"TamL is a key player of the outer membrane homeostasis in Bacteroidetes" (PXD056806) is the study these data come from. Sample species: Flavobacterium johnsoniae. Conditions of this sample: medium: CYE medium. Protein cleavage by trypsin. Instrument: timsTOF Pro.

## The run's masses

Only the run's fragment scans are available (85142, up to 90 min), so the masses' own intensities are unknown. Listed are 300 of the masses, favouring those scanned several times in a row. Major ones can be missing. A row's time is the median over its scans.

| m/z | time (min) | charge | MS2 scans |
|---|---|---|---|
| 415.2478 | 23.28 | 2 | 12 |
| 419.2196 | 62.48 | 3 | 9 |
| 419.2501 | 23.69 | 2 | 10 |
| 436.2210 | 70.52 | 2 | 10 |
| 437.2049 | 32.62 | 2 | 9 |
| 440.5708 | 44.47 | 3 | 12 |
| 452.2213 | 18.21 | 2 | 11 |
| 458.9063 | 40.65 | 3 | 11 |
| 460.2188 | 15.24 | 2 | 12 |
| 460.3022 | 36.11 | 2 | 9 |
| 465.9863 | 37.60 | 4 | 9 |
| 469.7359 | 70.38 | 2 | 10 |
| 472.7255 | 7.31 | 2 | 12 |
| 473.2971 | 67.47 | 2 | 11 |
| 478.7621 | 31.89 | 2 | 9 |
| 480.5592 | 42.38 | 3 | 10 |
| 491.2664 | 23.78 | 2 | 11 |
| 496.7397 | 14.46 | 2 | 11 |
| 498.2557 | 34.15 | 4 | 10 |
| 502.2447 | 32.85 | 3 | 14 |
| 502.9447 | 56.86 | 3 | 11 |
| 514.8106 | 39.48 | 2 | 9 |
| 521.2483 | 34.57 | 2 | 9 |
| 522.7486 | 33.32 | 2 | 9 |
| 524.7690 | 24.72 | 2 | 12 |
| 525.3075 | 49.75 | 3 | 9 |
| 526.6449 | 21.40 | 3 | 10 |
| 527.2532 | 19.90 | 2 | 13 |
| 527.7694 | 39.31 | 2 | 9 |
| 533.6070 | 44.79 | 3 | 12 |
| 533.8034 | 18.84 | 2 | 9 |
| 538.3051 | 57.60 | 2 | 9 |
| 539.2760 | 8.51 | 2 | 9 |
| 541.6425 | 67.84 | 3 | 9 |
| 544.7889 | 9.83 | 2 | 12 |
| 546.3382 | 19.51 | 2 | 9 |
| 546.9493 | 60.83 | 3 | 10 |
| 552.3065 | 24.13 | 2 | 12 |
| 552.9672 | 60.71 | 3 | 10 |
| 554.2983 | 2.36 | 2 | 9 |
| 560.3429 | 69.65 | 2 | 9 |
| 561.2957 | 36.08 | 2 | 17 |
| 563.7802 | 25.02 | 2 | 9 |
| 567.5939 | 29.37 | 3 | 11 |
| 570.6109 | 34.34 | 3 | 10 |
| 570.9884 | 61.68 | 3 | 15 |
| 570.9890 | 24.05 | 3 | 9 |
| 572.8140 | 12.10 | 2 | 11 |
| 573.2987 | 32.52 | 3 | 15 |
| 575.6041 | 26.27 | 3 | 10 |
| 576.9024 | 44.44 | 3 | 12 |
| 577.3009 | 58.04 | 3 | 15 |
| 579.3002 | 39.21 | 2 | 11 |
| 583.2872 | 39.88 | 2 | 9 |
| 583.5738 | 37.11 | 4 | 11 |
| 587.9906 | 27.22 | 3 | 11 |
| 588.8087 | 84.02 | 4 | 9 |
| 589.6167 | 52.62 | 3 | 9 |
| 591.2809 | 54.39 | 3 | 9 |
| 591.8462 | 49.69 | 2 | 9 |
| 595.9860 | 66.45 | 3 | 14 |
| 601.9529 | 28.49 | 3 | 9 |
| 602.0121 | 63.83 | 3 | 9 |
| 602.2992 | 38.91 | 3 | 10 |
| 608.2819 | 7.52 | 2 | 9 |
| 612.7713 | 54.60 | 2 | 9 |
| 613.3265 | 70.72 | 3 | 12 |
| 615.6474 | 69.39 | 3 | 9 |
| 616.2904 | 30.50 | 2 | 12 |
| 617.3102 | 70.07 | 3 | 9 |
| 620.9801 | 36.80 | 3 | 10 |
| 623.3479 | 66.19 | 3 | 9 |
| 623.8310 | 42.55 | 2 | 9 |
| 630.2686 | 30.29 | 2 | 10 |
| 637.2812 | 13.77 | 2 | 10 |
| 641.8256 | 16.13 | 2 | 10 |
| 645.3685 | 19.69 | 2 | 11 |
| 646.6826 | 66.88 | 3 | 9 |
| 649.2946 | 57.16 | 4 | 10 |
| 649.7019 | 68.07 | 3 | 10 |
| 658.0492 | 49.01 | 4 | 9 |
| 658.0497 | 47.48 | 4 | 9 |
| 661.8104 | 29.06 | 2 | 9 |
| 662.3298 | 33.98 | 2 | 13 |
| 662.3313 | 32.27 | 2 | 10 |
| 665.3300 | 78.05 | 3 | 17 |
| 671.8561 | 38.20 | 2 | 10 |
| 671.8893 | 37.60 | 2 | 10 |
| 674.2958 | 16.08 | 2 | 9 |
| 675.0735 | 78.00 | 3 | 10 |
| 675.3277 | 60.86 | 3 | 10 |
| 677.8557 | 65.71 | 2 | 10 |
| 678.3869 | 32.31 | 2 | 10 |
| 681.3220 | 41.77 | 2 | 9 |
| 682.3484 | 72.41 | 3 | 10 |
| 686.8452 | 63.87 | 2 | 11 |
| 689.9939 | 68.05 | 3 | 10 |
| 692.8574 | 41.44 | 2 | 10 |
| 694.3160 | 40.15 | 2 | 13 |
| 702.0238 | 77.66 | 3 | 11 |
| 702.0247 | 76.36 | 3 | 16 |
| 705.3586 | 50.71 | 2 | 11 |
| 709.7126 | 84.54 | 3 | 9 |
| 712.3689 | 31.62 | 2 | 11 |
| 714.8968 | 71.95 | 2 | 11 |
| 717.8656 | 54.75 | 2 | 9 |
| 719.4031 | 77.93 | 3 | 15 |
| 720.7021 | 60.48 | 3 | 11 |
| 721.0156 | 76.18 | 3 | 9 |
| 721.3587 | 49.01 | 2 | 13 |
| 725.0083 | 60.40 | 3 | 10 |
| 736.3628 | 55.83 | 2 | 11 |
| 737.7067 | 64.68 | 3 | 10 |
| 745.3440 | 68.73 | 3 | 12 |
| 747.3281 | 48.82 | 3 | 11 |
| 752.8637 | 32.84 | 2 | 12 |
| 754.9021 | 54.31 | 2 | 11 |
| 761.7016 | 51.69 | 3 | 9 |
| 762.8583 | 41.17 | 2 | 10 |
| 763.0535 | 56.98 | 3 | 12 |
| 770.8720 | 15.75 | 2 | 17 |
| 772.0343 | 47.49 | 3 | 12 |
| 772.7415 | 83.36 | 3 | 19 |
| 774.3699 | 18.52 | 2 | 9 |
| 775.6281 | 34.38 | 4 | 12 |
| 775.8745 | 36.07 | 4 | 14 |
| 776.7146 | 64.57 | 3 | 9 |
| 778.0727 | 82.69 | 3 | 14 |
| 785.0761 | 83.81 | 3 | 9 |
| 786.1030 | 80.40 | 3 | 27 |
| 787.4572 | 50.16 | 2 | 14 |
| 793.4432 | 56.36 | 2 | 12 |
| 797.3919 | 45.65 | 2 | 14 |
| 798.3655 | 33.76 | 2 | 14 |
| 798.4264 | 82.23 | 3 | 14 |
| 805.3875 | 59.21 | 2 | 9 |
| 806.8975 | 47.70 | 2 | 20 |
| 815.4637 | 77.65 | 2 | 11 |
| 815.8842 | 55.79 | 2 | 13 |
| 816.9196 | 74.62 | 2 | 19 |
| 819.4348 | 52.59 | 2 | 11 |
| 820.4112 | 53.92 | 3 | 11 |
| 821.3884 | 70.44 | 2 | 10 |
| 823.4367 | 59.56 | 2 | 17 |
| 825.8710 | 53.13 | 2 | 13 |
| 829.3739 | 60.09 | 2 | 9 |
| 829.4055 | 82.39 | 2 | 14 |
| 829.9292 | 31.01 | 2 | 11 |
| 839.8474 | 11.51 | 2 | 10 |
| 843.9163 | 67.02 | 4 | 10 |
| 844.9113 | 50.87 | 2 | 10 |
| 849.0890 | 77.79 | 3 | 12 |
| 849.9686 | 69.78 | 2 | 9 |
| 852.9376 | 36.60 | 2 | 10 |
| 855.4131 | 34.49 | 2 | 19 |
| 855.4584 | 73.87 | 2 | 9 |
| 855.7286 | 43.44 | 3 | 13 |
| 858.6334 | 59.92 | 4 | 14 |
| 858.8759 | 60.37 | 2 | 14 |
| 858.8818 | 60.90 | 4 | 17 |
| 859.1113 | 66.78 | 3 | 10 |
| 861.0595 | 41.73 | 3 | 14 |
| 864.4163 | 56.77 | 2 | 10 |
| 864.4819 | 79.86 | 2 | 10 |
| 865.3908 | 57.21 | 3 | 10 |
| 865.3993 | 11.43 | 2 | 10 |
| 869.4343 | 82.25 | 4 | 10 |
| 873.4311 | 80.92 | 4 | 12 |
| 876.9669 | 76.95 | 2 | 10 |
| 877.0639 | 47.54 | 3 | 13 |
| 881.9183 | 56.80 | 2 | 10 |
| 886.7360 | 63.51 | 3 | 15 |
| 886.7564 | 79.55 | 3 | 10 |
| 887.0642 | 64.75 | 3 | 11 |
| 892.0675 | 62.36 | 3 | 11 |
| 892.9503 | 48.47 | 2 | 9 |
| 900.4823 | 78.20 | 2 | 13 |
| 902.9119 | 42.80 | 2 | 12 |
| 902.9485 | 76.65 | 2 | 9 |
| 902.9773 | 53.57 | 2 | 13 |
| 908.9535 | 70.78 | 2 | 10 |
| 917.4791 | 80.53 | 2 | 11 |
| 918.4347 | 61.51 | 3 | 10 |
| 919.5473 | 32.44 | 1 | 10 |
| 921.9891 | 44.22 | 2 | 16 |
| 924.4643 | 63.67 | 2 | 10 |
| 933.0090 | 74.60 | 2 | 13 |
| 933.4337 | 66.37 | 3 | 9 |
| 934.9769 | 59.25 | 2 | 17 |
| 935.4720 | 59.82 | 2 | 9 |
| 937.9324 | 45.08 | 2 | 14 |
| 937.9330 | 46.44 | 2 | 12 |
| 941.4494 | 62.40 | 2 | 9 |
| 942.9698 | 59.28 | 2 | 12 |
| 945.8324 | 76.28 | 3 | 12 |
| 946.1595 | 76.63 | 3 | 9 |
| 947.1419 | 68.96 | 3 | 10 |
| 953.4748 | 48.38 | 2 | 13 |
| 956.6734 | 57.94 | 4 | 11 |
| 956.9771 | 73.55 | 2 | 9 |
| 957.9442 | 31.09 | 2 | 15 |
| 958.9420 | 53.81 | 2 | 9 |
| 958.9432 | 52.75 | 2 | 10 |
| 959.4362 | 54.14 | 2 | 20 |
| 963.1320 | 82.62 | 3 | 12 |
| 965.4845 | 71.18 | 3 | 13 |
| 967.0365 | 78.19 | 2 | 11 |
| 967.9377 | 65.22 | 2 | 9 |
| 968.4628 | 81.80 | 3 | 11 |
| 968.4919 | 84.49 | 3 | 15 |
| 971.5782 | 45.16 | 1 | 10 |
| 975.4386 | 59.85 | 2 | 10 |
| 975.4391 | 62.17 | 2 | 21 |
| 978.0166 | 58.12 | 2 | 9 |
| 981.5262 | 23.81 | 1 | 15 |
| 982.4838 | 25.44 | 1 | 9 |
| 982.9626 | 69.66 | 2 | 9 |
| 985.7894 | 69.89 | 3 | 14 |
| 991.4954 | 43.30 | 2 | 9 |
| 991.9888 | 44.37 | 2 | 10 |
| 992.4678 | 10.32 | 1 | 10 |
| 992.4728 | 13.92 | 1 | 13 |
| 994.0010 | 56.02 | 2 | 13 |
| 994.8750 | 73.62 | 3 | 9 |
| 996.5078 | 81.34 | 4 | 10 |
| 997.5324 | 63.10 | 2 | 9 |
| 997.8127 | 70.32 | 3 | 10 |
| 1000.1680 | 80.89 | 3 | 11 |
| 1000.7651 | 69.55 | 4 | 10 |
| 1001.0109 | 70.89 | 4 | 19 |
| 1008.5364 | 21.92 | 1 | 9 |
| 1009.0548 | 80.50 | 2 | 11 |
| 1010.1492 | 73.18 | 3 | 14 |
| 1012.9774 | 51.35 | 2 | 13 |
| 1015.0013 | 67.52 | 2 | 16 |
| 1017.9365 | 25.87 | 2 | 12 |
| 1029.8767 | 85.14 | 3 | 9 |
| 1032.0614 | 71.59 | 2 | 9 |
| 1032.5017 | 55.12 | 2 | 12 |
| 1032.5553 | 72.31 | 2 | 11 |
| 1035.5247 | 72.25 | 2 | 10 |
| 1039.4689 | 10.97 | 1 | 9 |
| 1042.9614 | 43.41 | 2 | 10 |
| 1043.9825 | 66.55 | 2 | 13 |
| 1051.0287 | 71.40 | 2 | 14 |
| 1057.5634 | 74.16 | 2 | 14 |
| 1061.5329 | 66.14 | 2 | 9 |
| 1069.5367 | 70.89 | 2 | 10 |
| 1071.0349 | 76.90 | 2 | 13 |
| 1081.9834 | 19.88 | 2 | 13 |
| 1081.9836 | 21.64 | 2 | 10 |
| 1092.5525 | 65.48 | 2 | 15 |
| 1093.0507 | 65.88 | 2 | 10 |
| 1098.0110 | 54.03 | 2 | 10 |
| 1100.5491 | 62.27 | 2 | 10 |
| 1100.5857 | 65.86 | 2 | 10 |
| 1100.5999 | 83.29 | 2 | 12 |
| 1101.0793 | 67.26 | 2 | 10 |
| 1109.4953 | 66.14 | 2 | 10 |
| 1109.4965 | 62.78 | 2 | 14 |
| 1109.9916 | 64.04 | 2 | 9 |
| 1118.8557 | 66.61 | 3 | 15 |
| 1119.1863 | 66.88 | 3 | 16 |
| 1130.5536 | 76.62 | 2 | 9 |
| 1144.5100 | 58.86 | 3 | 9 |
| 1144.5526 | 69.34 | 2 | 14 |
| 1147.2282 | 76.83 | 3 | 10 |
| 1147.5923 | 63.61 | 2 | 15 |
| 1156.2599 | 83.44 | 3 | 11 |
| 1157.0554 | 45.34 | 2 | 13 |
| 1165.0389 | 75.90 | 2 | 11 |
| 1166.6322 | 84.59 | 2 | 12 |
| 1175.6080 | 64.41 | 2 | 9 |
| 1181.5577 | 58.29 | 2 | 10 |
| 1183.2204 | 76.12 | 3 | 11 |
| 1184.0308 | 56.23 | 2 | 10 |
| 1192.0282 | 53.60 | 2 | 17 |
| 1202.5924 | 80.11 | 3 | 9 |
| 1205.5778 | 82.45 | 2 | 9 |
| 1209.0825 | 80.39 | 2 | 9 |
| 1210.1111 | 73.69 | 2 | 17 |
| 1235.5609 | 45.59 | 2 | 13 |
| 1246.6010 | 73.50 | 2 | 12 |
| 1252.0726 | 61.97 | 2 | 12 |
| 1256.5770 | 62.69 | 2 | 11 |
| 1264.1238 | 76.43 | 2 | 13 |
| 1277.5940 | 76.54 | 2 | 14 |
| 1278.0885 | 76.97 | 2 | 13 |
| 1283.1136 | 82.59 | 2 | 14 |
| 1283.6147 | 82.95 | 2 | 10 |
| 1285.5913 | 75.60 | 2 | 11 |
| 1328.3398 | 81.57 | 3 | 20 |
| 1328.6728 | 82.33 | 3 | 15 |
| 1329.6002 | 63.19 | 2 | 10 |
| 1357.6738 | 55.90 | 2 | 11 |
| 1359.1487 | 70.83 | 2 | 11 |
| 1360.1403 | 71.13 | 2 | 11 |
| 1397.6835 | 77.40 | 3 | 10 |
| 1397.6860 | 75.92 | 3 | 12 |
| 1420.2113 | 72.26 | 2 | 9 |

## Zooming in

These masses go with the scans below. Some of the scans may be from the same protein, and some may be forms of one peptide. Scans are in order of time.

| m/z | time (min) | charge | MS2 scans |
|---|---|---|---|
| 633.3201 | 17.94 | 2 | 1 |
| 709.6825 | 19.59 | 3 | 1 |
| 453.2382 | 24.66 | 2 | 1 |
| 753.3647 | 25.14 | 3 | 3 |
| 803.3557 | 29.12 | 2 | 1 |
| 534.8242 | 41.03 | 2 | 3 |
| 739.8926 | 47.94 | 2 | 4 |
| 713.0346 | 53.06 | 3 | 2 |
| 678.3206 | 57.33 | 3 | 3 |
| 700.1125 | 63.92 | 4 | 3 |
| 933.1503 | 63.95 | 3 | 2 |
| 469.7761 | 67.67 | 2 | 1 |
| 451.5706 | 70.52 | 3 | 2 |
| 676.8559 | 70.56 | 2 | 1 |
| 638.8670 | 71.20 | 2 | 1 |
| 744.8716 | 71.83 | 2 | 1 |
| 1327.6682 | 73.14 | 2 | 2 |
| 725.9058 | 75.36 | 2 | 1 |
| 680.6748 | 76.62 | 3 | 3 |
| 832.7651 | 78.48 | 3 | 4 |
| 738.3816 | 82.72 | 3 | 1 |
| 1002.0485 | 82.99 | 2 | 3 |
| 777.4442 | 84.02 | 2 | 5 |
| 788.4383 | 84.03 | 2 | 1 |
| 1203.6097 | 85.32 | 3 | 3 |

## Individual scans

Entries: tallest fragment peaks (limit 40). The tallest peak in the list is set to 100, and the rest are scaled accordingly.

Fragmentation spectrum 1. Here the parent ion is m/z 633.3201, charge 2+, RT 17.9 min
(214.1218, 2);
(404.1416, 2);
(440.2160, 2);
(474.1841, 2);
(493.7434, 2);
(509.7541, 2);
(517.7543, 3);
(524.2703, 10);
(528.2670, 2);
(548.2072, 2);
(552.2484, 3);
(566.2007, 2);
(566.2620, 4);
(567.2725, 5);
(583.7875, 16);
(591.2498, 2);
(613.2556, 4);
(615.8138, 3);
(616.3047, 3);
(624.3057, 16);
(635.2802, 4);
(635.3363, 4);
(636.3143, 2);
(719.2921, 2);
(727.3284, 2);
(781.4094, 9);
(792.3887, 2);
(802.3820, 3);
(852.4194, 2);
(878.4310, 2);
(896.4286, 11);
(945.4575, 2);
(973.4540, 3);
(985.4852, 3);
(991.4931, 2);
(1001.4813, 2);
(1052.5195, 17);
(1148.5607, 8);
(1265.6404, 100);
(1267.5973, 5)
Interpreted peaks: b2 at 214.1218 | y7-NH3++ at 440.2160 | y9-H2O++ at 517.7543 | y4 at 524.2703 | y10++ at 583.7875 | precursor-H2O++ at 624.3057 | y6 at 781.4094 | y7-H2O at 878.4310 | y7 at 896.4286 | b9-NH3 at 973.4540 | y9 at 1052.5195 | y10-H2O at 1148.5607 | precursor at 1265.6404
Peptide call: VNGVDKEFTEK
Estimated probability: 0.99
Protein: DoxX protein (SAMN05444388_10477, A0A1M5M9B8)

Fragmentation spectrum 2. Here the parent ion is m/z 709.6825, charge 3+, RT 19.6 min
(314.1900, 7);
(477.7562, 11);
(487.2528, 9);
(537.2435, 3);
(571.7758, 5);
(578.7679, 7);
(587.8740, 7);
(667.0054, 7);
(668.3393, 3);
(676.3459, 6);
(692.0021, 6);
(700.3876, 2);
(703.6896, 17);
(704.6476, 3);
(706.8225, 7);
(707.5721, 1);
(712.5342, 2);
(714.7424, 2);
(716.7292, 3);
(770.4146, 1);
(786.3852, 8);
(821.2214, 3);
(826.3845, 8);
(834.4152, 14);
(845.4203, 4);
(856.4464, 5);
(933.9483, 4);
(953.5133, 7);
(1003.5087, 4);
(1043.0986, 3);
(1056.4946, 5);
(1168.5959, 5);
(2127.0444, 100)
Interpreted peaks: y4 at 487.2528 | b9++ at 537.2435 | b10-H2O++ at 578.7679 | precursor-H2O+++ at 703.6896 | y15++ at 834.4152 | y8 at 856.4464 | b17++ at 933.9483 | y9 at 953.5133 | y11 at 1168.5959 | precursor at 2127.0444
Peptide call: ETTKPESWNTPSGPKPENK
Estimated probability: 0.90
Protein: TM2 domain-containing membrane protein YozV (SAMN05444388_10828, A0A1M5R6N3)

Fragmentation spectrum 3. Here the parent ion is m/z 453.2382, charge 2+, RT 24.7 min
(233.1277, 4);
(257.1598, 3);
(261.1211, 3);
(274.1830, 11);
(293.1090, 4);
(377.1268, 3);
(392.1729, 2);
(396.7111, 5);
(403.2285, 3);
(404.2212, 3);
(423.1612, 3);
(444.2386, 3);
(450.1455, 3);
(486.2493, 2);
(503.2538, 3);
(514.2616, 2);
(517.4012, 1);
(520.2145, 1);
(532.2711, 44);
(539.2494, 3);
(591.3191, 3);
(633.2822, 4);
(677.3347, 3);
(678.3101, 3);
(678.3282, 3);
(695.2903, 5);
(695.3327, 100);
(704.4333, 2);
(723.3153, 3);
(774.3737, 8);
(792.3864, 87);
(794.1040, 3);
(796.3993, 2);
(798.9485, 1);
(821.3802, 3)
Interpreted peaks: int. PY-CO at 233.1277 | y2-NH3 at 257.1598 | int. PY at 261.1211 | y2 at 274.1830 | y3 at 403.2285 | b4 at 503.2538 | y4-H2O at 514.2616 | y4 at 532.2711 | y5-NH3 at 678.3101 | y5 at 695.3327 | y6-H2O at 774.3737 | y6 at 792.3864
Peptide call: IPYEEVR
Estimated probability: 0.99
Protein: Candidate alpha-glycosyltransferase Glycosyltransferase family 4 (Fjoh_0299, A5FN87)

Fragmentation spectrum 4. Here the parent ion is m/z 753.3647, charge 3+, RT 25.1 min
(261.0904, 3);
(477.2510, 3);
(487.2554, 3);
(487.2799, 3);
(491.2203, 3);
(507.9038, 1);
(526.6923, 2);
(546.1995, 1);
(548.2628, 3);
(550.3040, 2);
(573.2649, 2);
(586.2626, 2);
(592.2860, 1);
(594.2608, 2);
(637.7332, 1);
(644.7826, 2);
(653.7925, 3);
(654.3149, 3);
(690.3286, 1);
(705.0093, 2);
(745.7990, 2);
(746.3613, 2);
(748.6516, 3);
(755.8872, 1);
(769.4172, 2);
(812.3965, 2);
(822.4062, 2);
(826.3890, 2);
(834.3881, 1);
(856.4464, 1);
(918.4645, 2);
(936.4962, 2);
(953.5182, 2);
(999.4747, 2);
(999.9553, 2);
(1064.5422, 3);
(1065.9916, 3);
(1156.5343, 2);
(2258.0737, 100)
Against scan 2, this peptide measures about 131.05 Da heavier. Recurring here: that scan's y4, y8 and y9. Moved by the same mass, divided by the ion's charge: that scan's b17++ to 999.4747 (b18++ here).
Interpreted peaks: b2 at 261.0904 | y9++ at 477.2510 | y4 at 487.2554 | b5-H2O at 573.2649 | b10-NH3++ at 594.2608 | b11-NH3++ at 644.7826 | y7 at 769.4172 | y8 at 856.4464 | y9-NH3 at 936.4962 | y9 at 953.5182 | b18++ at 999.4747 | precursor at 2258.0737
Peptide call: METTKPESWNTPSGPKPENK
Estimated probability: 0.90
Protein: TM2 domain-containing membrane protein YozV (SAMN05444388_10828, A0A1M5R6N3)

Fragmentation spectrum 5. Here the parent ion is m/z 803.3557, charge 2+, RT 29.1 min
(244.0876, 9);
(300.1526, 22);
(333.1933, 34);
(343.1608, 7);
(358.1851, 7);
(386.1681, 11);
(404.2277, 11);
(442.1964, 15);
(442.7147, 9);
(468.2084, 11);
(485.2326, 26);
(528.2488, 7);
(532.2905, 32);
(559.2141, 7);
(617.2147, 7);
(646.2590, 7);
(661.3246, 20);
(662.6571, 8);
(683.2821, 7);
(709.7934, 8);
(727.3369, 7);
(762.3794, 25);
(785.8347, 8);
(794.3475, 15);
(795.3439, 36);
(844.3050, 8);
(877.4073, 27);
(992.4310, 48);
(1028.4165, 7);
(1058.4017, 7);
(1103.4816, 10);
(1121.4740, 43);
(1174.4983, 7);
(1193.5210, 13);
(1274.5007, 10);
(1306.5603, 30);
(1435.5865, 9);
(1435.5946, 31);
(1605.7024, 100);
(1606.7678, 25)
Interpreted peaks: b3 at 300.1526 | y2 at 333.1933 | int. VEN at 343.1608 | y3 at 404.2277 | b5-NH3 at 468.2084 | b5 at 485.2326 | y4 at 532.2905 | y5 at 661.3246 | y12-NH3++ at 709.7934 | y6 at 762.3794 | precursor-H2O++ at 794.3475 | y7 at 877.4073 | y8 at 992.4310 | y9-H2O at 1103.4816 | y9 at 1121.4740 | y10-H2O at 1174.4983 | y11 at 1306.5603 | y12 at 1435.5946 | precursor at 1605.7024
Peptide call: AVENAEDDTEQAWK
Estimated probability: 0.99
Protein: N-acetylmuramic acid 6-phosphate etherase (murQ, A0A1M5J499)

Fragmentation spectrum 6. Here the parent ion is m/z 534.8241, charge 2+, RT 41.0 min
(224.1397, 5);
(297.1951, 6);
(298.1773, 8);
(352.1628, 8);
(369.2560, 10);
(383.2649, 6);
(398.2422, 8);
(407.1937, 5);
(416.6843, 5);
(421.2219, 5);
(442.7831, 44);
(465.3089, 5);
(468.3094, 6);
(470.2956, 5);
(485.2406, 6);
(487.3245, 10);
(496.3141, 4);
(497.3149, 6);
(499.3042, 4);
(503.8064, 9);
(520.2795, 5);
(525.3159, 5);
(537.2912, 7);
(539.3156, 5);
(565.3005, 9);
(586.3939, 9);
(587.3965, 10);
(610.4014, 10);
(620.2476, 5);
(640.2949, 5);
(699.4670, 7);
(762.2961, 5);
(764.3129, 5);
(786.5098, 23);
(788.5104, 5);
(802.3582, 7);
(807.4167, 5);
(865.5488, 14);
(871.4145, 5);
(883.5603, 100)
Interpreted peaks: int. PSI at 298.1773 | b4-H2O at 352.1628 | y4-NH3 at 470.2956 | y4 at 487.3245 | int. PSIVV at 496.3141 | y9++ at 499.3042 | b6-NH3 at 565.3005 | y5 at 586.3939 | y6 at 699.4670 | y7 at 786.5098 | y8-H2O at 865.5488 | y8 at 883.5603
Peptide call: ANPSIVVIQK
Estimated probability: 0.99
Protein: DoxX protein (SAMN05444388_10477, A0A1M5M9B8)

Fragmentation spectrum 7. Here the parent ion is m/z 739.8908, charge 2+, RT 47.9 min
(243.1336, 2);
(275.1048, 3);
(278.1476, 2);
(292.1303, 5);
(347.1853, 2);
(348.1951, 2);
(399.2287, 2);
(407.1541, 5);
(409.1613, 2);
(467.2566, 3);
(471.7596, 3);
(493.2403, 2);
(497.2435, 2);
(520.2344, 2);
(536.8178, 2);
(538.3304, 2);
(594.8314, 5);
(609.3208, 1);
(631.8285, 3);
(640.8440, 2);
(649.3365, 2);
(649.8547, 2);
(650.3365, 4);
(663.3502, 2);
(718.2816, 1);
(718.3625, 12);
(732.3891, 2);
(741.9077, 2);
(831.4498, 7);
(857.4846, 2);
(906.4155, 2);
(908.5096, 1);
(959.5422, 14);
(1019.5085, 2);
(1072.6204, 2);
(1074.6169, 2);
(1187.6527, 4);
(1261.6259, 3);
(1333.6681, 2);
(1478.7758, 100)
Interpreted peaks: b2-NH3 at 275.1048 | b2 at 292.1303 | b3 at 407.1541 | y8-NH3++ at 471.7596 | b4 at 520.2344 | y9++ at 536.8178 | y11-NH3++ at 649.8547 | y6 at 718.3625 | y7 at 831.4498 | y8 at 959.5422 | b8 at 1019.5085 | y9 at 1072.6204 | y10 at 1187.6527 | b10 at 1261.6259 | precursor at 1478.7758
Peptide call: YQDIKLEELEAK
Estimated probability: 0.99
Protein: Uncharacterized protein (Fjoh_0504, A5FMM2)

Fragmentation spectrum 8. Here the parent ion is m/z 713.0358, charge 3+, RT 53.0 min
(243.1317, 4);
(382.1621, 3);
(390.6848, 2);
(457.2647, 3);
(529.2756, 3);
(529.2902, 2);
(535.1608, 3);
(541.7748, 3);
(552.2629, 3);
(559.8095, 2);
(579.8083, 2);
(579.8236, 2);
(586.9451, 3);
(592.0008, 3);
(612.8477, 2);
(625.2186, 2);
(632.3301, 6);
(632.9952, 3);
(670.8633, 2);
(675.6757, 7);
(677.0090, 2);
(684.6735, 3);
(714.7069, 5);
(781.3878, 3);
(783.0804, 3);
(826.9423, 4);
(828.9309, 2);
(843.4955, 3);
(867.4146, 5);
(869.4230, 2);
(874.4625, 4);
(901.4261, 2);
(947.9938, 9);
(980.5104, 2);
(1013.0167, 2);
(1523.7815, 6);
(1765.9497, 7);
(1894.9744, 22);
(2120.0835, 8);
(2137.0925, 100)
Interpreted peaks: b2 at 243.1317 | y6++ at 390.6848 | y4 at 552.2629 | y16+++ at 632.3301 | b12-NH3++ at 670.8633 | y14++ at 826.9423 | y7 at 867.4146 | y15-H2O++ at 874.4625 | y16++ at 947.9938 | y8 at 980.5104 | y13 at 1523.7815 | y15 at 1765.9497 | y16 at 1894.9744 | precursor at 2137.0925
Peptide call: LEELEAKKDTLSVEEFEK
Estimated probability: 0.90
Protein: Uncharacterized protein (Fjoh_0504, A5FMM2)

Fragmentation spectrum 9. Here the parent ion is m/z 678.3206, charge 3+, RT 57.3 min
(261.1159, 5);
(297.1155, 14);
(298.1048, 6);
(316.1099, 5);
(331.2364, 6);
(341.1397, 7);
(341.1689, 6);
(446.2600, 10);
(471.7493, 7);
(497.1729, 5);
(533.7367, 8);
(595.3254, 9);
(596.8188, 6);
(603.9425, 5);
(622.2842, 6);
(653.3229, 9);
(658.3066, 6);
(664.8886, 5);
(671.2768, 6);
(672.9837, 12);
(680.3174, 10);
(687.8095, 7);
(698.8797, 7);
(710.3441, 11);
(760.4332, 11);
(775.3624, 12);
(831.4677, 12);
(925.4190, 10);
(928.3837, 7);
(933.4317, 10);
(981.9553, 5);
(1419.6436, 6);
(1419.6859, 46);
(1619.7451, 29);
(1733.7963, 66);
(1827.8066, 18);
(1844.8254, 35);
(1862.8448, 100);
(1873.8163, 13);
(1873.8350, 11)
Relative to scan 5, this peptide measures about 427.24 Da heavier. Shifted by that mass: that scan's y2 to 760.4332 (y6 here), y3 to 831.4677 (y7 here), y8 to 1419.6859 (y12 here), y11 to 1733.7963 (y15 here), y12 to 1862.8448 (y16 here).
Interpreted peaks: y3 at 331.2364 | y4 at 446.2600 | y8-NH3++ at 471.7493 | y10++ at 595.3254 | y12++ at 710.3441 | y6 at 760.4332 | y7 at 831.4677 | y12 at 1419.6859 | y14 at 1619.7451 | y15 at 1733.7963 | y16-H2O at 1844.8254 | y16 at 1862.8448
Peptide call: AVENAEDDTEQAWKDLAK
Estimated probability: 0.99
Protein: N-acetylmuramic acid 6-phosphate etherase (murQ, A0A1M5J499)

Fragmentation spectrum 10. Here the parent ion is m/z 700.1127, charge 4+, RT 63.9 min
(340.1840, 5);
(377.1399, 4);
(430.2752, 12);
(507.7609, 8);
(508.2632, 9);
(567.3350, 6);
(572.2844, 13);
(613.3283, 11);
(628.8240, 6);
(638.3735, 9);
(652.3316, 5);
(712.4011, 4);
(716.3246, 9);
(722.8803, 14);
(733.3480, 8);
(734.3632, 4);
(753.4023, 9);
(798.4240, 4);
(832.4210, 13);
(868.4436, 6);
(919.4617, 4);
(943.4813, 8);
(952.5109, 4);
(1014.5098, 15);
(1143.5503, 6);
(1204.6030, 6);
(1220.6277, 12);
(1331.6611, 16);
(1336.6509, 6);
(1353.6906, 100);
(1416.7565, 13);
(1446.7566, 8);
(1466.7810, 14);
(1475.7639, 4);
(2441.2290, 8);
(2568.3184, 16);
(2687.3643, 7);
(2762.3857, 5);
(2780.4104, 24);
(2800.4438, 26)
Interpreted peaks: b3-NH3 at 340.1840 | y4 at 430.2752 | y9++ at 507.7609 | y9++ isotope at 508.2632 | y5 at 567.3350 | y10++ at 572.2844 | y11++ at 628.8240 | y6 at 638.3735 | b6-NH3 at 716.3246 | b12++ at 722.8803 | b6 at 733.3480 | y7 at 753.4023 | b7 at 832.4210 | y16++ at 919.4617 | b8-NH3 at 943.4813 | y9 at 1014.5098 | y10 at 1143.5503 | b11 at 1331.6611 | y12-NH3 at 1336.6509 | y12 at 1353.6906 | y13 at 1466.7810 | y21 at 2441.2290
Peptide call: LDKDNFVKNEQLPIEFNDAHAALR
Estimated probability: 0.99
Protein: Uncharacterized protein (Fjoh_0504, A5FMM2)

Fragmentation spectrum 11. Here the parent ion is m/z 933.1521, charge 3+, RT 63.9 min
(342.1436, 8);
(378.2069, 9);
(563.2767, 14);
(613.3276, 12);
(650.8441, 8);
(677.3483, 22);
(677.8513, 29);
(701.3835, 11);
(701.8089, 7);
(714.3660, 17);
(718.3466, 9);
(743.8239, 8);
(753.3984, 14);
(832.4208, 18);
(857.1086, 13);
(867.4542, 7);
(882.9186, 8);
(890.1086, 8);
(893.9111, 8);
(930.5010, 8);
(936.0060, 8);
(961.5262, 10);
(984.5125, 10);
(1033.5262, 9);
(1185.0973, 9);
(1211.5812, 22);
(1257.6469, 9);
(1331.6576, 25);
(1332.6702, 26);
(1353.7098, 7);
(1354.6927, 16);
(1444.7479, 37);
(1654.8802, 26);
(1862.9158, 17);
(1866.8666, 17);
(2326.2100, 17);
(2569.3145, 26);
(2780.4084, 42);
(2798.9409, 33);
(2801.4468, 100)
The same neutral mass as scan 10, in a different charge state and at about the same time. Shared peaks include scan 10's b7, b11, y7 and y12.
Interpreted peaks: y10-H2O++ at 563.2767 | y12++ at 677.3483 | y12++ isotope at 677.8513 | b12-NH3++ at 714.3660 | y7 at 753.3984 | b7 at 832.4208 | y22+++ at 857.1086 | y8 at 867.4542 | b21-NH3++ at 1211.5812 | b11 at 1331.6576 | b11 isotope at 1332.6702 | y12 at 1353.7098 | b12 at 1444.7479 | b14 at 1654.8802 | y20 at 2326.2100 | y22 at 2569.3145
Peptide call: LDKDNFVKNEQLPIEFNDAHAALR
Estimated probability: 0.90
Protein: Uncharacterized protein (Fjoh_0504, A5FMM2)

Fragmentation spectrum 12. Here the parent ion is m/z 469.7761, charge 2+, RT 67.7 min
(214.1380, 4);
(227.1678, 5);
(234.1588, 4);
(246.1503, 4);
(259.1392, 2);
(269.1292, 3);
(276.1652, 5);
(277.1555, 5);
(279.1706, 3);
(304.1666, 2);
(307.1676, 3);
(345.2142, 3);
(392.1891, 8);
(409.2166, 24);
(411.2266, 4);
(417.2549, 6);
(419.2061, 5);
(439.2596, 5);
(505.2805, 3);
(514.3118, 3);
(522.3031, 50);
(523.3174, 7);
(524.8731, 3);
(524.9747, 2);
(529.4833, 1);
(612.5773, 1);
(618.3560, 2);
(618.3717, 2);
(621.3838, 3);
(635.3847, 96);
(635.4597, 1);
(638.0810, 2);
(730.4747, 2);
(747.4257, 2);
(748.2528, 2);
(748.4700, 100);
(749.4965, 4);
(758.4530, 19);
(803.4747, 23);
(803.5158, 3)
Interpreted peaks: a3 at 276.1652 | b3 at 304.1666 | y3-NH3 at 392.1891 | y3 at 409.2166 | b4 at 417.2549 | y4-NH3 at 505.2805 | y4 at 522.3031 | y5-NH3 at 618.3560 | y5 at 635.3847
Peptide call: GFVILRYA
Estimated probability: 0.35
Protein: a variant or close relative of CarboxypepD_reg-like domain-containing protein (Fjoh_4789, A5FAH9), if the peptide is right

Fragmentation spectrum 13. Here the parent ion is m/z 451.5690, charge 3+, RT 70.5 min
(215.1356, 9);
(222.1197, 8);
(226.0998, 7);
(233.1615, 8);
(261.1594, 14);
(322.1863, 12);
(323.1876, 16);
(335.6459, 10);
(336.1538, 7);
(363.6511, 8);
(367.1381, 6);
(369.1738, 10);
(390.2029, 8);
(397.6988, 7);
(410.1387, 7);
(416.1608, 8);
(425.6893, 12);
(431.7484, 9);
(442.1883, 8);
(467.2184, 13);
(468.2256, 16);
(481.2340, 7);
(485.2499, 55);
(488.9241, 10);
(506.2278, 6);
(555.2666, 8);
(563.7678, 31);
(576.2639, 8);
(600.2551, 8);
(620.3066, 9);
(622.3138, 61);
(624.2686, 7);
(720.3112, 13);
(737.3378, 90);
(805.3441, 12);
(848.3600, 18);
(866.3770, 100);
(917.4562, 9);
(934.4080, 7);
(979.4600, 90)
Interpreted peaks: int. LF at 261.1594 | y2 at 322.1863 | y5++ at 369.1738 | int. FLE at 390.2029 | y3-NH3 at 468.2256 | y7-H2O++ at 481.2340 | y3 at 485.2499 | y8++ at 563.7678 | y9++ at 620.3066 | y4 at 622.3138 | y5-NH3 at 720.3112 | y5 at 737.3378 | y6-H2O at 848.3600 | y6 at 866.3770 | y7 at 979.4600
Peptide call: ILFLEDHYFR
Estimated probability: 0.99
Protein: branched-chain-amino-acid transaminase (SAMN05444388_103123, A0A1M5KL88)

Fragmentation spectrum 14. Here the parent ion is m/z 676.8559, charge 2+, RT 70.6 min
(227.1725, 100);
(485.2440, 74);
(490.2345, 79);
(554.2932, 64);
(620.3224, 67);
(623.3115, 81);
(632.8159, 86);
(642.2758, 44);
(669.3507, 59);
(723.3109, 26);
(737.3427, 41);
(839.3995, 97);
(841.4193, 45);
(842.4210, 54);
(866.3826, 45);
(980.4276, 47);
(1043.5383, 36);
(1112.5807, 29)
Same neutral mass as scan 13, at another charge and at about the same time. The peaks in common include scan 13's y3, y5 and y6.
Interpreted peaks: b2 at 227.1725 | y3 at 485.2440 | y7++ at 490.2345 | y9++ at 620.3224 | y5 at 737.3427 | y6 at 866.3826
Peptide call: ILFLEDHYFR
Estimated probability: 0.99
Protein: branched-chain-amino-acid transaminase (SAMN05444388_103123, A0A1M5KL88)

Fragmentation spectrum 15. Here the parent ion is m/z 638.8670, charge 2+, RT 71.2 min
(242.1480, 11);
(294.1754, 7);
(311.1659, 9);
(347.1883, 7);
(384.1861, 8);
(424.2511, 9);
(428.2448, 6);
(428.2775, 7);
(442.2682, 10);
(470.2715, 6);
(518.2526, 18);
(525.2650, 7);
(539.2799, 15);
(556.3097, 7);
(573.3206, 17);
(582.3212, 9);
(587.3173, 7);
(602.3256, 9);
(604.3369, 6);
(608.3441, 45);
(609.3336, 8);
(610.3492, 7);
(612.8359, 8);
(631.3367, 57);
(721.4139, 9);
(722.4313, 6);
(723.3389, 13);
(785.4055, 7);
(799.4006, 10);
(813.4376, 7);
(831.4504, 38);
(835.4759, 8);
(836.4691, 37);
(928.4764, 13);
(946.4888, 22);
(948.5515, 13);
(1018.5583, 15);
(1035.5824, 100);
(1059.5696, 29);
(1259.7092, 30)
Interpreted peaks: b2 at 242.1480 | b3-H2O at 311.1659 | b4-H2O at 424.2511 | b4 at 442.2682 | b5-NH3 at 539.2799 | b5 at 556.3097 | y11-H2O++ at 573.3206 | y11++ at 582.3212 | y6 at 608.3441 | y7 at 721.4139 | y8 at 835.4759 | y9 at 948.5515 | y10-NH3 at 1018.5583 | y10 at 1035.5824
Peptide call: IQSLNLGGFISK
Estimated probability: 0.99
Protein: CarboxypepD_reg-like domain-containing protein (Fjoh_4789, A5FAH9)

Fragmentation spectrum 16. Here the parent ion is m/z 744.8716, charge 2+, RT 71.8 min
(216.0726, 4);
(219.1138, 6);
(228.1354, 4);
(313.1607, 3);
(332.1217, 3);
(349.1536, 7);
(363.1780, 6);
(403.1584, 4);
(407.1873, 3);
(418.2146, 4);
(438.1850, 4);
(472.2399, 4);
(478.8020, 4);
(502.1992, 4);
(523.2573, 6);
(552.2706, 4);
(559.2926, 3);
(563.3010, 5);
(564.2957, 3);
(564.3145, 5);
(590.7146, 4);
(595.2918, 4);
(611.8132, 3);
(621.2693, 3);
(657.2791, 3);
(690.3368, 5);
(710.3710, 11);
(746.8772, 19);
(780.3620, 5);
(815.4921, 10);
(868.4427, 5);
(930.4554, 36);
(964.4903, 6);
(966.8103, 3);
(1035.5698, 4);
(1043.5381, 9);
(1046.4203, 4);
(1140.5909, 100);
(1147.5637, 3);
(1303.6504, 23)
Interpreted peaks: b3-NH3 at 332.1217 | b3 at 349.1536 | b5 at 559.2926 | y5 at 563.3010 | y6 at 710.3710 | y8 at 930.4554 | y9 at 1043.5381 | y10 at 1140.5909 | y11 at 1303.6504
Peptide call: ANYPLGYFSLSEK
Estimated probability: 0.99
Protein: DUF4249 domain-containing protein (SAMN05444388_10681, A0A1M5PXD9)

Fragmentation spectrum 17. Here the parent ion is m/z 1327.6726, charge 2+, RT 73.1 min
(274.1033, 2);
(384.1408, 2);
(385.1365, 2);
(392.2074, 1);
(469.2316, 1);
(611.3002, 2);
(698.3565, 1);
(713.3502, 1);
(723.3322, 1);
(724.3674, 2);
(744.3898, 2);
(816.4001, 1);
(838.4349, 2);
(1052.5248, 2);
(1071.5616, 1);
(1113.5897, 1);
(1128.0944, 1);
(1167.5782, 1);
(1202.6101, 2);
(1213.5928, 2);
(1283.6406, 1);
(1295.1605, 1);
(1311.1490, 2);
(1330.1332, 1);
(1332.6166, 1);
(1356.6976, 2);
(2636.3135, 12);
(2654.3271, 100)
Interpreted peaks: b4-NH3 at 385.1365 | y4 at 392.2074 | b6-NH3 at 611.3002 | y7 at 713.3502 | b7-H2O at 724.3674 | b8-NH3 at 838.4349 | y13 at 1283.6406 | precursor at 2654.3271
Peptide call: QTGDIINISSTAGLNGNALTSAYSASK
Estimated probability: 0.60
Protein: Short-chain dehydrogenase/reductase SDR (Fjoh_5037, A5F9T3), if the peptide is right

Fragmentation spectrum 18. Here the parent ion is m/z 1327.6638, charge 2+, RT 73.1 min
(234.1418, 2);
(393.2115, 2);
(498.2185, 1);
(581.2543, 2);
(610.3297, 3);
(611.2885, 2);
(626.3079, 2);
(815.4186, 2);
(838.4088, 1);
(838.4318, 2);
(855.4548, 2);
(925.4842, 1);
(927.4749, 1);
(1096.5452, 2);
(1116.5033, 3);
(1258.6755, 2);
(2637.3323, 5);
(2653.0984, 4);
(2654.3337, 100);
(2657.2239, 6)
Interpreted peaks: y2 at 234.1418 | b5-NH3 at 498.2185 | b6-H2O at 610.3297 | y6 at 626.3079 | b8-NH3 at 838.4318 | b8 at 855.4548 | y9 at 927.4749 | precursor at 2654.3337
Peptide call: QTGDIINISSTAGLNGNALTSAYSASK
Estimated probability: 0.60
Protein: Short-chain dehydrogenase/reductase SDR (Fjoh_5037, A5F9T3), if the peptide is right

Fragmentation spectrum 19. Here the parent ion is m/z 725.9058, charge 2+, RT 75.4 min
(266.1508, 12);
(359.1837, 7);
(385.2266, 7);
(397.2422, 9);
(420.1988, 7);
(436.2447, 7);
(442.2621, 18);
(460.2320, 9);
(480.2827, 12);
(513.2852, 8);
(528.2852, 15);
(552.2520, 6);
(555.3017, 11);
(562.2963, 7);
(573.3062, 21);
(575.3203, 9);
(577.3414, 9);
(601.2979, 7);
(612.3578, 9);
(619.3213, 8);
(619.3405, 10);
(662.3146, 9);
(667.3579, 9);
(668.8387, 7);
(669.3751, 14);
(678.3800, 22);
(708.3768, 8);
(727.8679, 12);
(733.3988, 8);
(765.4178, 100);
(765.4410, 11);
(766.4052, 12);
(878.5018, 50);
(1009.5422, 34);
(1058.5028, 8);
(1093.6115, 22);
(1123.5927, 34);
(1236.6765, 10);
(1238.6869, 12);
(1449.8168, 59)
Interpreted peaks: b4 at 442.2621 | b5-H2O at 555.3017 | y10++ at 562.2963 | b5 at 573.3062 | y5 at 577.3414 | y12++ at 669.3751 | y6 at 678.3800 | y7 at 765.4178 | y8 at 878.5018 | y9 at 1009.5422 | y10 at 1123.5927 | y11 at 1236.6765
Peptide call: LTLNMISTSVMIK
Estimated probability: 0.99
Protein: N-acetylmuramic acid 6-phosphate etherase (murQ, A0A1M5J499)

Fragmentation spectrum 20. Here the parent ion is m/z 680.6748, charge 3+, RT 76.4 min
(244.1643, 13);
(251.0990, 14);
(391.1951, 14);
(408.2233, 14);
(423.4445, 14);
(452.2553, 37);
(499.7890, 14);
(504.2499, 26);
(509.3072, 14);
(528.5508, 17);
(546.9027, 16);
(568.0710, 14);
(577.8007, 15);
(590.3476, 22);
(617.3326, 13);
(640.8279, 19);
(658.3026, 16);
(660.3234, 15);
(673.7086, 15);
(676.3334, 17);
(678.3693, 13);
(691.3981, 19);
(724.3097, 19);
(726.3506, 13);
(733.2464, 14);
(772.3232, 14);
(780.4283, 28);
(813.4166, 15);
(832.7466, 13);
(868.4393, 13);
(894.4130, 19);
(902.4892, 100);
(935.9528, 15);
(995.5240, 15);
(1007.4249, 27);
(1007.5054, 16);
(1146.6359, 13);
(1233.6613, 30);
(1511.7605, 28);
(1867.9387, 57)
Interpreted peaks: y9-NH3++ at 499.7890 | int. LENF at 504.2499 | y5 at 590.3476 | y11++ at 617.3326 | b6 at 676.3334 | y6 at 691.3981 | y14++ at 813.4166 | b8 at 894.4130 | y8 at 902.4892 | b9-H2O at 1007.4249 | y10 at 1146.6359 | y11 at 1233.6613 | y13 at 1511.7605 | y16 at 1867.9387
Peptide call: TALENFMSMLPNTSDIKK
Estimated probability: 0.99
Protein: Uncharacterized protein (Fjoh_0504, A5FMM2)

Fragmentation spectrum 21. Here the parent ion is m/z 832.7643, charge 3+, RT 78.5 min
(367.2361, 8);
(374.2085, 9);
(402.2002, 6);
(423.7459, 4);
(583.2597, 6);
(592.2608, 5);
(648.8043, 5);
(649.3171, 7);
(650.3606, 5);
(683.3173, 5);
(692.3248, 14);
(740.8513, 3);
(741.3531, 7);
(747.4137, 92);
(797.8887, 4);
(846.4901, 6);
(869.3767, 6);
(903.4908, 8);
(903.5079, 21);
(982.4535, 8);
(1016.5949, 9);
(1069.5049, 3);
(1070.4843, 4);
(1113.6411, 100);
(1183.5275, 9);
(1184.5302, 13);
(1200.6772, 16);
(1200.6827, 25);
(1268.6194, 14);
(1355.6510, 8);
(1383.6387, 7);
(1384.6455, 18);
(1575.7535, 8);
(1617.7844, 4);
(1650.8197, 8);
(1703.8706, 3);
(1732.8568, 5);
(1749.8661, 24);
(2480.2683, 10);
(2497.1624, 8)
Interpreted peaks: int. PLGV at 367.2361 | y6++ at 374.2085 | int. SNIS at 402.2002 | y7++ at 423.7459 | b10-H2O++ at 583.2597 | b10++ at 592.2608 | b11++ at 648.8043 | y5 at 650.3606 | b12-H2O++ at 683.3173 | b12++ at 692.3248 | b13++ at 740.8513 | y6 at 747.4137 | y7 at 846.4901 | b7 at 869.3767 | y8 at 903.5079 | b8 at 982.4535 | y9 at 1016.5949 | y10 at 1113.6411 | b10 at 1183.5275 | y11 at 1200.6772 | a12 at 1355.6510 | b12 at 1383.6387 | b14-H2O at 1575.7535 | b15 at 1650.8197 | b16-NH3 at 1732.8568 | b16 at 1749.8661
Peptide call: AKEDDFYLSNISPLGVPFNTLR
Estimated probability: 0.99
Protein: Uncharacterized protein (Fjoh_0504, A5FMM2)

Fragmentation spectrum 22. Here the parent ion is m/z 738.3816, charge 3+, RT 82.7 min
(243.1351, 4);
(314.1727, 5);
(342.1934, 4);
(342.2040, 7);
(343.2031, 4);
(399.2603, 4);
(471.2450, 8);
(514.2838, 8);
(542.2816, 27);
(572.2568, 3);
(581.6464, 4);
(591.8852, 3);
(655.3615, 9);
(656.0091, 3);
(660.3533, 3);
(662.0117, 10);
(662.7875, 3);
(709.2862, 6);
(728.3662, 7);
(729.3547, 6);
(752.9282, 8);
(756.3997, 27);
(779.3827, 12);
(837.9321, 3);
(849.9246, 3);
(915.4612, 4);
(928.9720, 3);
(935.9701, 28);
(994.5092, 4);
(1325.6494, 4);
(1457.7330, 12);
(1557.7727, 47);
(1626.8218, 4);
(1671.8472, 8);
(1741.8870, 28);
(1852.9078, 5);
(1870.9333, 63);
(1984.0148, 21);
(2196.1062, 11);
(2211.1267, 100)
Interpreted peaks: b3 at 342.2040 | int. DLIE at 471.2450 | b6 at 655.3615 | y17+++ at 662.0117 | y13++ at 779.3827 | y16++ at 935.9701 | y13 at 1557.7727 | y16-H2O at 1852.9078 | y16 at 1870.9333 | y17 at 1984.0148
Peptide call: IDLIEAPDWTGITAFM(ox)KFK as its M+1 isotope
Estimated probability: 0.30
Protein: Candidate alpha-glycosyltransferase Glycosyltransferase family 4 (Fjoh_0299, A5FN87), if the peptide is right

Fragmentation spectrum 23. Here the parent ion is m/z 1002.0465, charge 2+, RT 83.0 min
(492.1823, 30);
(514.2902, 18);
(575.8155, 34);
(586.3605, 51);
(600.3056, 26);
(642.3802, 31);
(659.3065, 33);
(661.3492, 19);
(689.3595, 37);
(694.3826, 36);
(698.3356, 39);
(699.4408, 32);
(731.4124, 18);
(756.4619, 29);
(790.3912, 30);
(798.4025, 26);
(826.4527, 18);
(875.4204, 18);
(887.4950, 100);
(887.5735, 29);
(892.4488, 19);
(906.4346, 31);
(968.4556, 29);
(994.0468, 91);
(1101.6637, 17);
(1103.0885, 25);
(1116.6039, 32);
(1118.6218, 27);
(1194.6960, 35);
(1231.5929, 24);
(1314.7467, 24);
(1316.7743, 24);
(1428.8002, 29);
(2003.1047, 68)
Interpreted peaks: y5 at 586.3605 | b6 at 689.3595 | y6 at 699.4408 | y7 at 756.4619 | b7 at 790.3912 | y8 at 887.4950 | b10 at 1116.6039 | y12 at 1314.7467
Peptide call: ADELFLTNVIMGIQPITK
Estimated probability: 0.90
Protein: branched-chain-amino-acid transaminase (SAMN05444388_103123, A0A1M5KL88)

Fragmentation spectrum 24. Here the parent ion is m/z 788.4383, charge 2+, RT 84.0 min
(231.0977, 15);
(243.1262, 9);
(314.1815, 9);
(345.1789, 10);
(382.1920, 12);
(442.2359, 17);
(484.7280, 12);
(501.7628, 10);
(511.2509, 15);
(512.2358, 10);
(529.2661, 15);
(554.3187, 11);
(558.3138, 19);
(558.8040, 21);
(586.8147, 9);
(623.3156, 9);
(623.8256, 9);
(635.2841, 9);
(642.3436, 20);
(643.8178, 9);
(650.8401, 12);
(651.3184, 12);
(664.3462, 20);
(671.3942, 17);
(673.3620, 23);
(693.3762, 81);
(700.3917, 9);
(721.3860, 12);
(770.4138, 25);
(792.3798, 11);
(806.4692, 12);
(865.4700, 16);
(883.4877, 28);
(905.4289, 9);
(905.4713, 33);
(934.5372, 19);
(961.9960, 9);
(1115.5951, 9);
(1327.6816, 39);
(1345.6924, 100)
Interpreted peaks: b2 at 231.0977 | y3 at 382.1920 | b5-H2O at 511.2509 | b5-NH3 at 512.2358 | b5 at 529.2661 | b6 at 642.3436 | y6 at 693.3762 | b7 at 770.4138 | y7 at 806.4692 | b8-H2O at 865.4700 | b8 at 883.4877 | y8 at 934.5372 | b12-H2O at 1327.6816 | b12 at 1345.6924
Peptide call: TELNAIQIPTLELV plus a sodium ion in place of a proton (+21.982 Da), site not determined
Estimated probability: 0.90
Protein: Uncharacterized protein (Fjoh_0504, A5FMM2)

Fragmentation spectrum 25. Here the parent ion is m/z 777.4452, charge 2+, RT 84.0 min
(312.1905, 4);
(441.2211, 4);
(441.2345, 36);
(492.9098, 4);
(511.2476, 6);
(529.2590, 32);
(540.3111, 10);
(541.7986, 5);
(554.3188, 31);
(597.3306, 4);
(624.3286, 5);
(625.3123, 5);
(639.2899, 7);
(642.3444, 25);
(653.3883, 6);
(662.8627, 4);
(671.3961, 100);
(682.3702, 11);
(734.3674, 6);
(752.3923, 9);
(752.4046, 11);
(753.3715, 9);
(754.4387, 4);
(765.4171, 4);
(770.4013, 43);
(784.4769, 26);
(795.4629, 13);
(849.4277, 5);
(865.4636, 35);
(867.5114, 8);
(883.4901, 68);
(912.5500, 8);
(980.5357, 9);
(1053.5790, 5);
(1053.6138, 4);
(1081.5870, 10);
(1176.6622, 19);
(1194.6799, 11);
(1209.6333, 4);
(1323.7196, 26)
Against scan 24, the neutral mass is about 21.99 Da lighter. The peaks in common include that scan's b5, b6, b7 and b8. Shifted by that mass: scan 24's b12 to 1323.7196, y6 to 671.3961, y7 to 784.4769, y8 to 912.5500.
Interpreted peaks: int. IPT at 312.1905 | int. PTLE at 441.2345 | b5-H2O at 511.2476 | b5 at 529.2590 | int. PTLEL at 554.3188 | b6-H2O at 624.3286 | b6-NH3 at 625.3123 | b6 at 642.3444 | y6-H2O at 653.3883 | y6 at 671.3961 | b7-H2O at 752.3923 | b7-NH3 at 753.3715 | b7 at 770.4013 | y7 at 784.4769 | b8-H2O at 865.4636 | b8 at 883.4901 | y8 at 912.5500 | b9 at 980.5357 | b10 at 1081.5870 | b11-H2O at 1176.6622 | b11 at 1194.6799 | b12 at 1323.7196
Peptide call: TELNAIQIPTLELV
Estimated probability: 0.99
Protein: Uncharacterized protein (Fjoh_0504, A5FMM2)

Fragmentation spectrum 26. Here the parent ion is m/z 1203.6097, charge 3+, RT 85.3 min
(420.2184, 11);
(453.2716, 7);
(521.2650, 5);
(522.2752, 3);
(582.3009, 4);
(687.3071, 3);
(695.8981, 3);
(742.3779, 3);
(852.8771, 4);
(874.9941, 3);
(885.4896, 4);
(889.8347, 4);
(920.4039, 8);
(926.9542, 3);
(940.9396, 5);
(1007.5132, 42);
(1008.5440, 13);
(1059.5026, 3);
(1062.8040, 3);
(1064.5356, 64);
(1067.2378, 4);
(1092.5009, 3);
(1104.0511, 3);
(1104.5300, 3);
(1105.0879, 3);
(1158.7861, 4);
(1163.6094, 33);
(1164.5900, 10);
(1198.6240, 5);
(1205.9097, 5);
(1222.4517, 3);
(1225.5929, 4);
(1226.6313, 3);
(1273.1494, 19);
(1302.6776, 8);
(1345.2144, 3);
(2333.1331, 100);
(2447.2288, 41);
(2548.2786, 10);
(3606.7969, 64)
Interpreted peaks: y4 at 420.2184 | int. PIEL at 453.2716 | y5 at 521.2650 | y11++ at 582.3009 | b9 at 920.4039 | y9 at 1007.5132 | y10 at 1064.5356 | y20++ at 1104.0511 | y11 at 1163.6094 | y25++ at 1345.2144 | b22 at 2333.1331
Peptide call: TGSISC(cam)ISNGLIAQEADYPIELIVGPEFLTGSTR
Estimated probability: 0.60
Protein: N-acetylmuramic acid 6-phosphate etherase (murQ, A0A1M5J499), if the peptide is right

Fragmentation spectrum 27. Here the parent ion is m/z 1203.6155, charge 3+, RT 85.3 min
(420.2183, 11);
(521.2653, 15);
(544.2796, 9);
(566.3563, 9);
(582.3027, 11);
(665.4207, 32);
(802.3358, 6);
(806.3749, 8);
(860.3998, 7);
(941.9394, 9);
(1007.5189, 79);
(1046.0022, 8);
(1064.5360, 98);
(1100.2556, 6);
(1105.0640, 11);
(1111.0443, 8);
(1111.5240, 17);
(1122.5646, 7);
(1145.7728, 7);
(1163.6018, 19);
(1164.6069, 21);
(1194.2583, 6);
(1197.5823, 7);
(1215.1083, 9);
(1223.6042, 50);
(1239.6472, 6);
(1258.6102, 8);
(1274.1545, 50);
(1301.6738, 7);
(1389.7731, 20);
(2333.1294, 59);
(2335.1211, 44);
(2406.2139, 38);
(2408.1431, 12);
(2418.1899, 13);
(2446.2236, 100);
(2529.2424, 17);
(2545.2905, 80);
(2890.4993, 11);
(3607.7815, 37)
Interpreted peaks: y4 at 420.2183 | y5 at 521.2653 | int. PIELI at 566.3563 | y11++ at 582.3027 | int. PIELIV at 665.4207 | b8 at 806.3749 | y9 at 1007.5189 | y10 at 1064.5360 | y11 at 1163.6018 | y11 isotope at 1164.6069 | y13 at 1389.7731 | b22 at 2333.1294 | y22 at 2406.2139 | b23 at 2446.2236 | b24 at 2545.2905 | y27 at 2890.4993
Peptide call: TGSISC(cam)ISNGLIAQEADYPIELIVGPEFLTGSTR
Estimated probability: 0.90
Protein: N-acetylmuramic acid 6-phosphate etherase (murQ, A0A1M5J499)

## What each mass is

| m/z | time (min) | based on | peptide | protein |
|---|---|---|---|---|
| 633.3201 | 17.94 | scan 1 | VNGVDKEFTEK | DoxX protein (A0A1M5M9B8) |
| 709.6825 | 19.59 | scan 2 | ETTKPESWNTPSGPKPENK | TM2 domain-containing membrane protein YozV (A0A1M5R6N3) |
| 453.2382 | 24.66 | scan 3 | IPYEEVR | Candidate alpha-glycosyltransferase Glycosyltransferase family 4 (A5FN87) |
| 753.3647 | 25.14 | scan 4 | METTKPESWNTPSGPKPENK | TM2 domain-containing membrane protein YozV (A0A1M5R6N3) |
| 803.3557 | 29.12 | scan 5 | AVENAEDDTEQAWK | murQ |
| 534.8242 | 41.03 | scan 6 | ANPSIVVIQK | DoxX protein (A0A1M5M9B8) |
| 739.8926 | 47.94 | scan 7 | YQDIKLEELEAK | Uncharacterized protein (A5FMM2) |
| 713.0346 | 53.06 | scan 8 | LEELEAKKDTLSVEEFEK | Uncharacterized protein (A5FMM2) |
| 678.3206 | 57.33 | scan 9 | AVENAEDDTEQAWKDLAK | murQ |
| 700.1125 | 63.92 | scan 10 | LDKDNFVKNEQLPIEFNDAHAALR | Uncharacterized protein (A5FMM2) |
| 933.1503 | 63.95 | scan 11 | LDKDNFVKNEQLPIEFNDAHAALR | Uncharacterized protein (A5FMM2) |
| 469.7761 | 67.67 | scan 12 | GFVILRYA (only a guess) | a variant or close relative of CarboxypepD_reg-like domain-containing protein (A5FAH9), if the peptide is right |
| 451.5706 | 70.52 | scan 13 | ILFLEDHYFR | branched-chain-amino-acid transaminase (A0A1M5KL88) |
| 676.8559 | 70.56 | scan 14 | ILFLEDHYFR | branched-chain-amino-acid transaminase (A0A1M5KL88) |
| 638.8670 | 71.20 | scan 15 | IQSLNLGGFISK | CarboxypepD_reg-like domain-containing protein (A5FAH9) |
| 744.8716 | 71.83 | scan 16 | ANYPLGYFSLSEK | DUF4249 domain-containing protein (A0A1M5PXD9) |
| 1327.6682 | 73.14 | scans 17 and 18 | QTGDIINISSTAGLNGNALTSAYSASK (uncertain) | Short-chain dehydrogenase/reductase SDR (A5F9T3), if the peptide is right |
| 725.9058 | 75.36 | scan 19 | LTLNMISTSVMIK | murQ |
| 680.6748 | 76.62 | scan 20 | TALENFMSMLPNTSDIKK | Uncharacterized protein (A5FMM2) |
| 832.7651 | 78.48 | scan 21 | AKEDDFYLSNISPLGVPFNTLR | Uncharacterized protein (A5FMM2) |
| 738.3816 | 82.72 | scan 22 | IDLIEAPDWTGITAFM(ox)KFK as its M+1 isotope (only a guess) | Candidate alpha-glycosyltransferase Glycosyltransferase family 4 (A5FN87), if the peptide is right |
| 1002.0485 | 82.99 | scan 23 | ADELFLTNVIMGIQPITK | branched-chain-amino-acid transaminase (A0A1M5KL88) |
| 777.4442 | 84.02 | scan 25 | TELNAIQIPTLELV | Uncharacterized protein (A5FMM2) |
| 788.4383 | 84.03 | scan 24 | TELNAIQIPTLELV + a sodium ion in place of a proton (+21.982 Da) (site open) | Uncharacterized protein (A5FMM2) |
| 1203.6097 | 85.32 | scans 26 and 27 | TGSISC(cam)ISNGLIAQEADYPIELIVGPEFLTGSTR | murQ |

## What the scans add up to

- Scans 1 and 6: 2 peptides of DoxX protein (SAMN05444388_10477, A0A1M5M9B8). These scans cover residues 210-220 and 340-349 of its 373 residues.
- Scans 2 and 4: 2 peptides of TM2 domain-containing membrane protein YozV (SAMN05444388_10828, A0A1M5R6N3). These scans cover residues 1-20 of its 92 residues.
- Scans 5, 9, 19 and 27: 4 peptides of N-acetylmuramic acid 6-phosphate etherase (murQ, A0A1M5J499). These scans cover residues 108-125, 160-193 and 202-214 of its 275 residues. Scan 26 may belong here too.
- Scans 7, 8, 10, 11, 20, 21, 24 and 25: 6 peptides of Uncharacterized protein (Fjoh_0504, A5FMM2). These scans cover residues 100-117, 154-177, 359-380, 424-446 and 589-602 of its 602 residues.
- Scans 13, 14 and 23: 2 peptides of branched-chain-amino-acid transaminase (SAMN05444388_103123, A0A1M5KL88). These scans cover residues 38-47 and 236-253 of its 278 residues.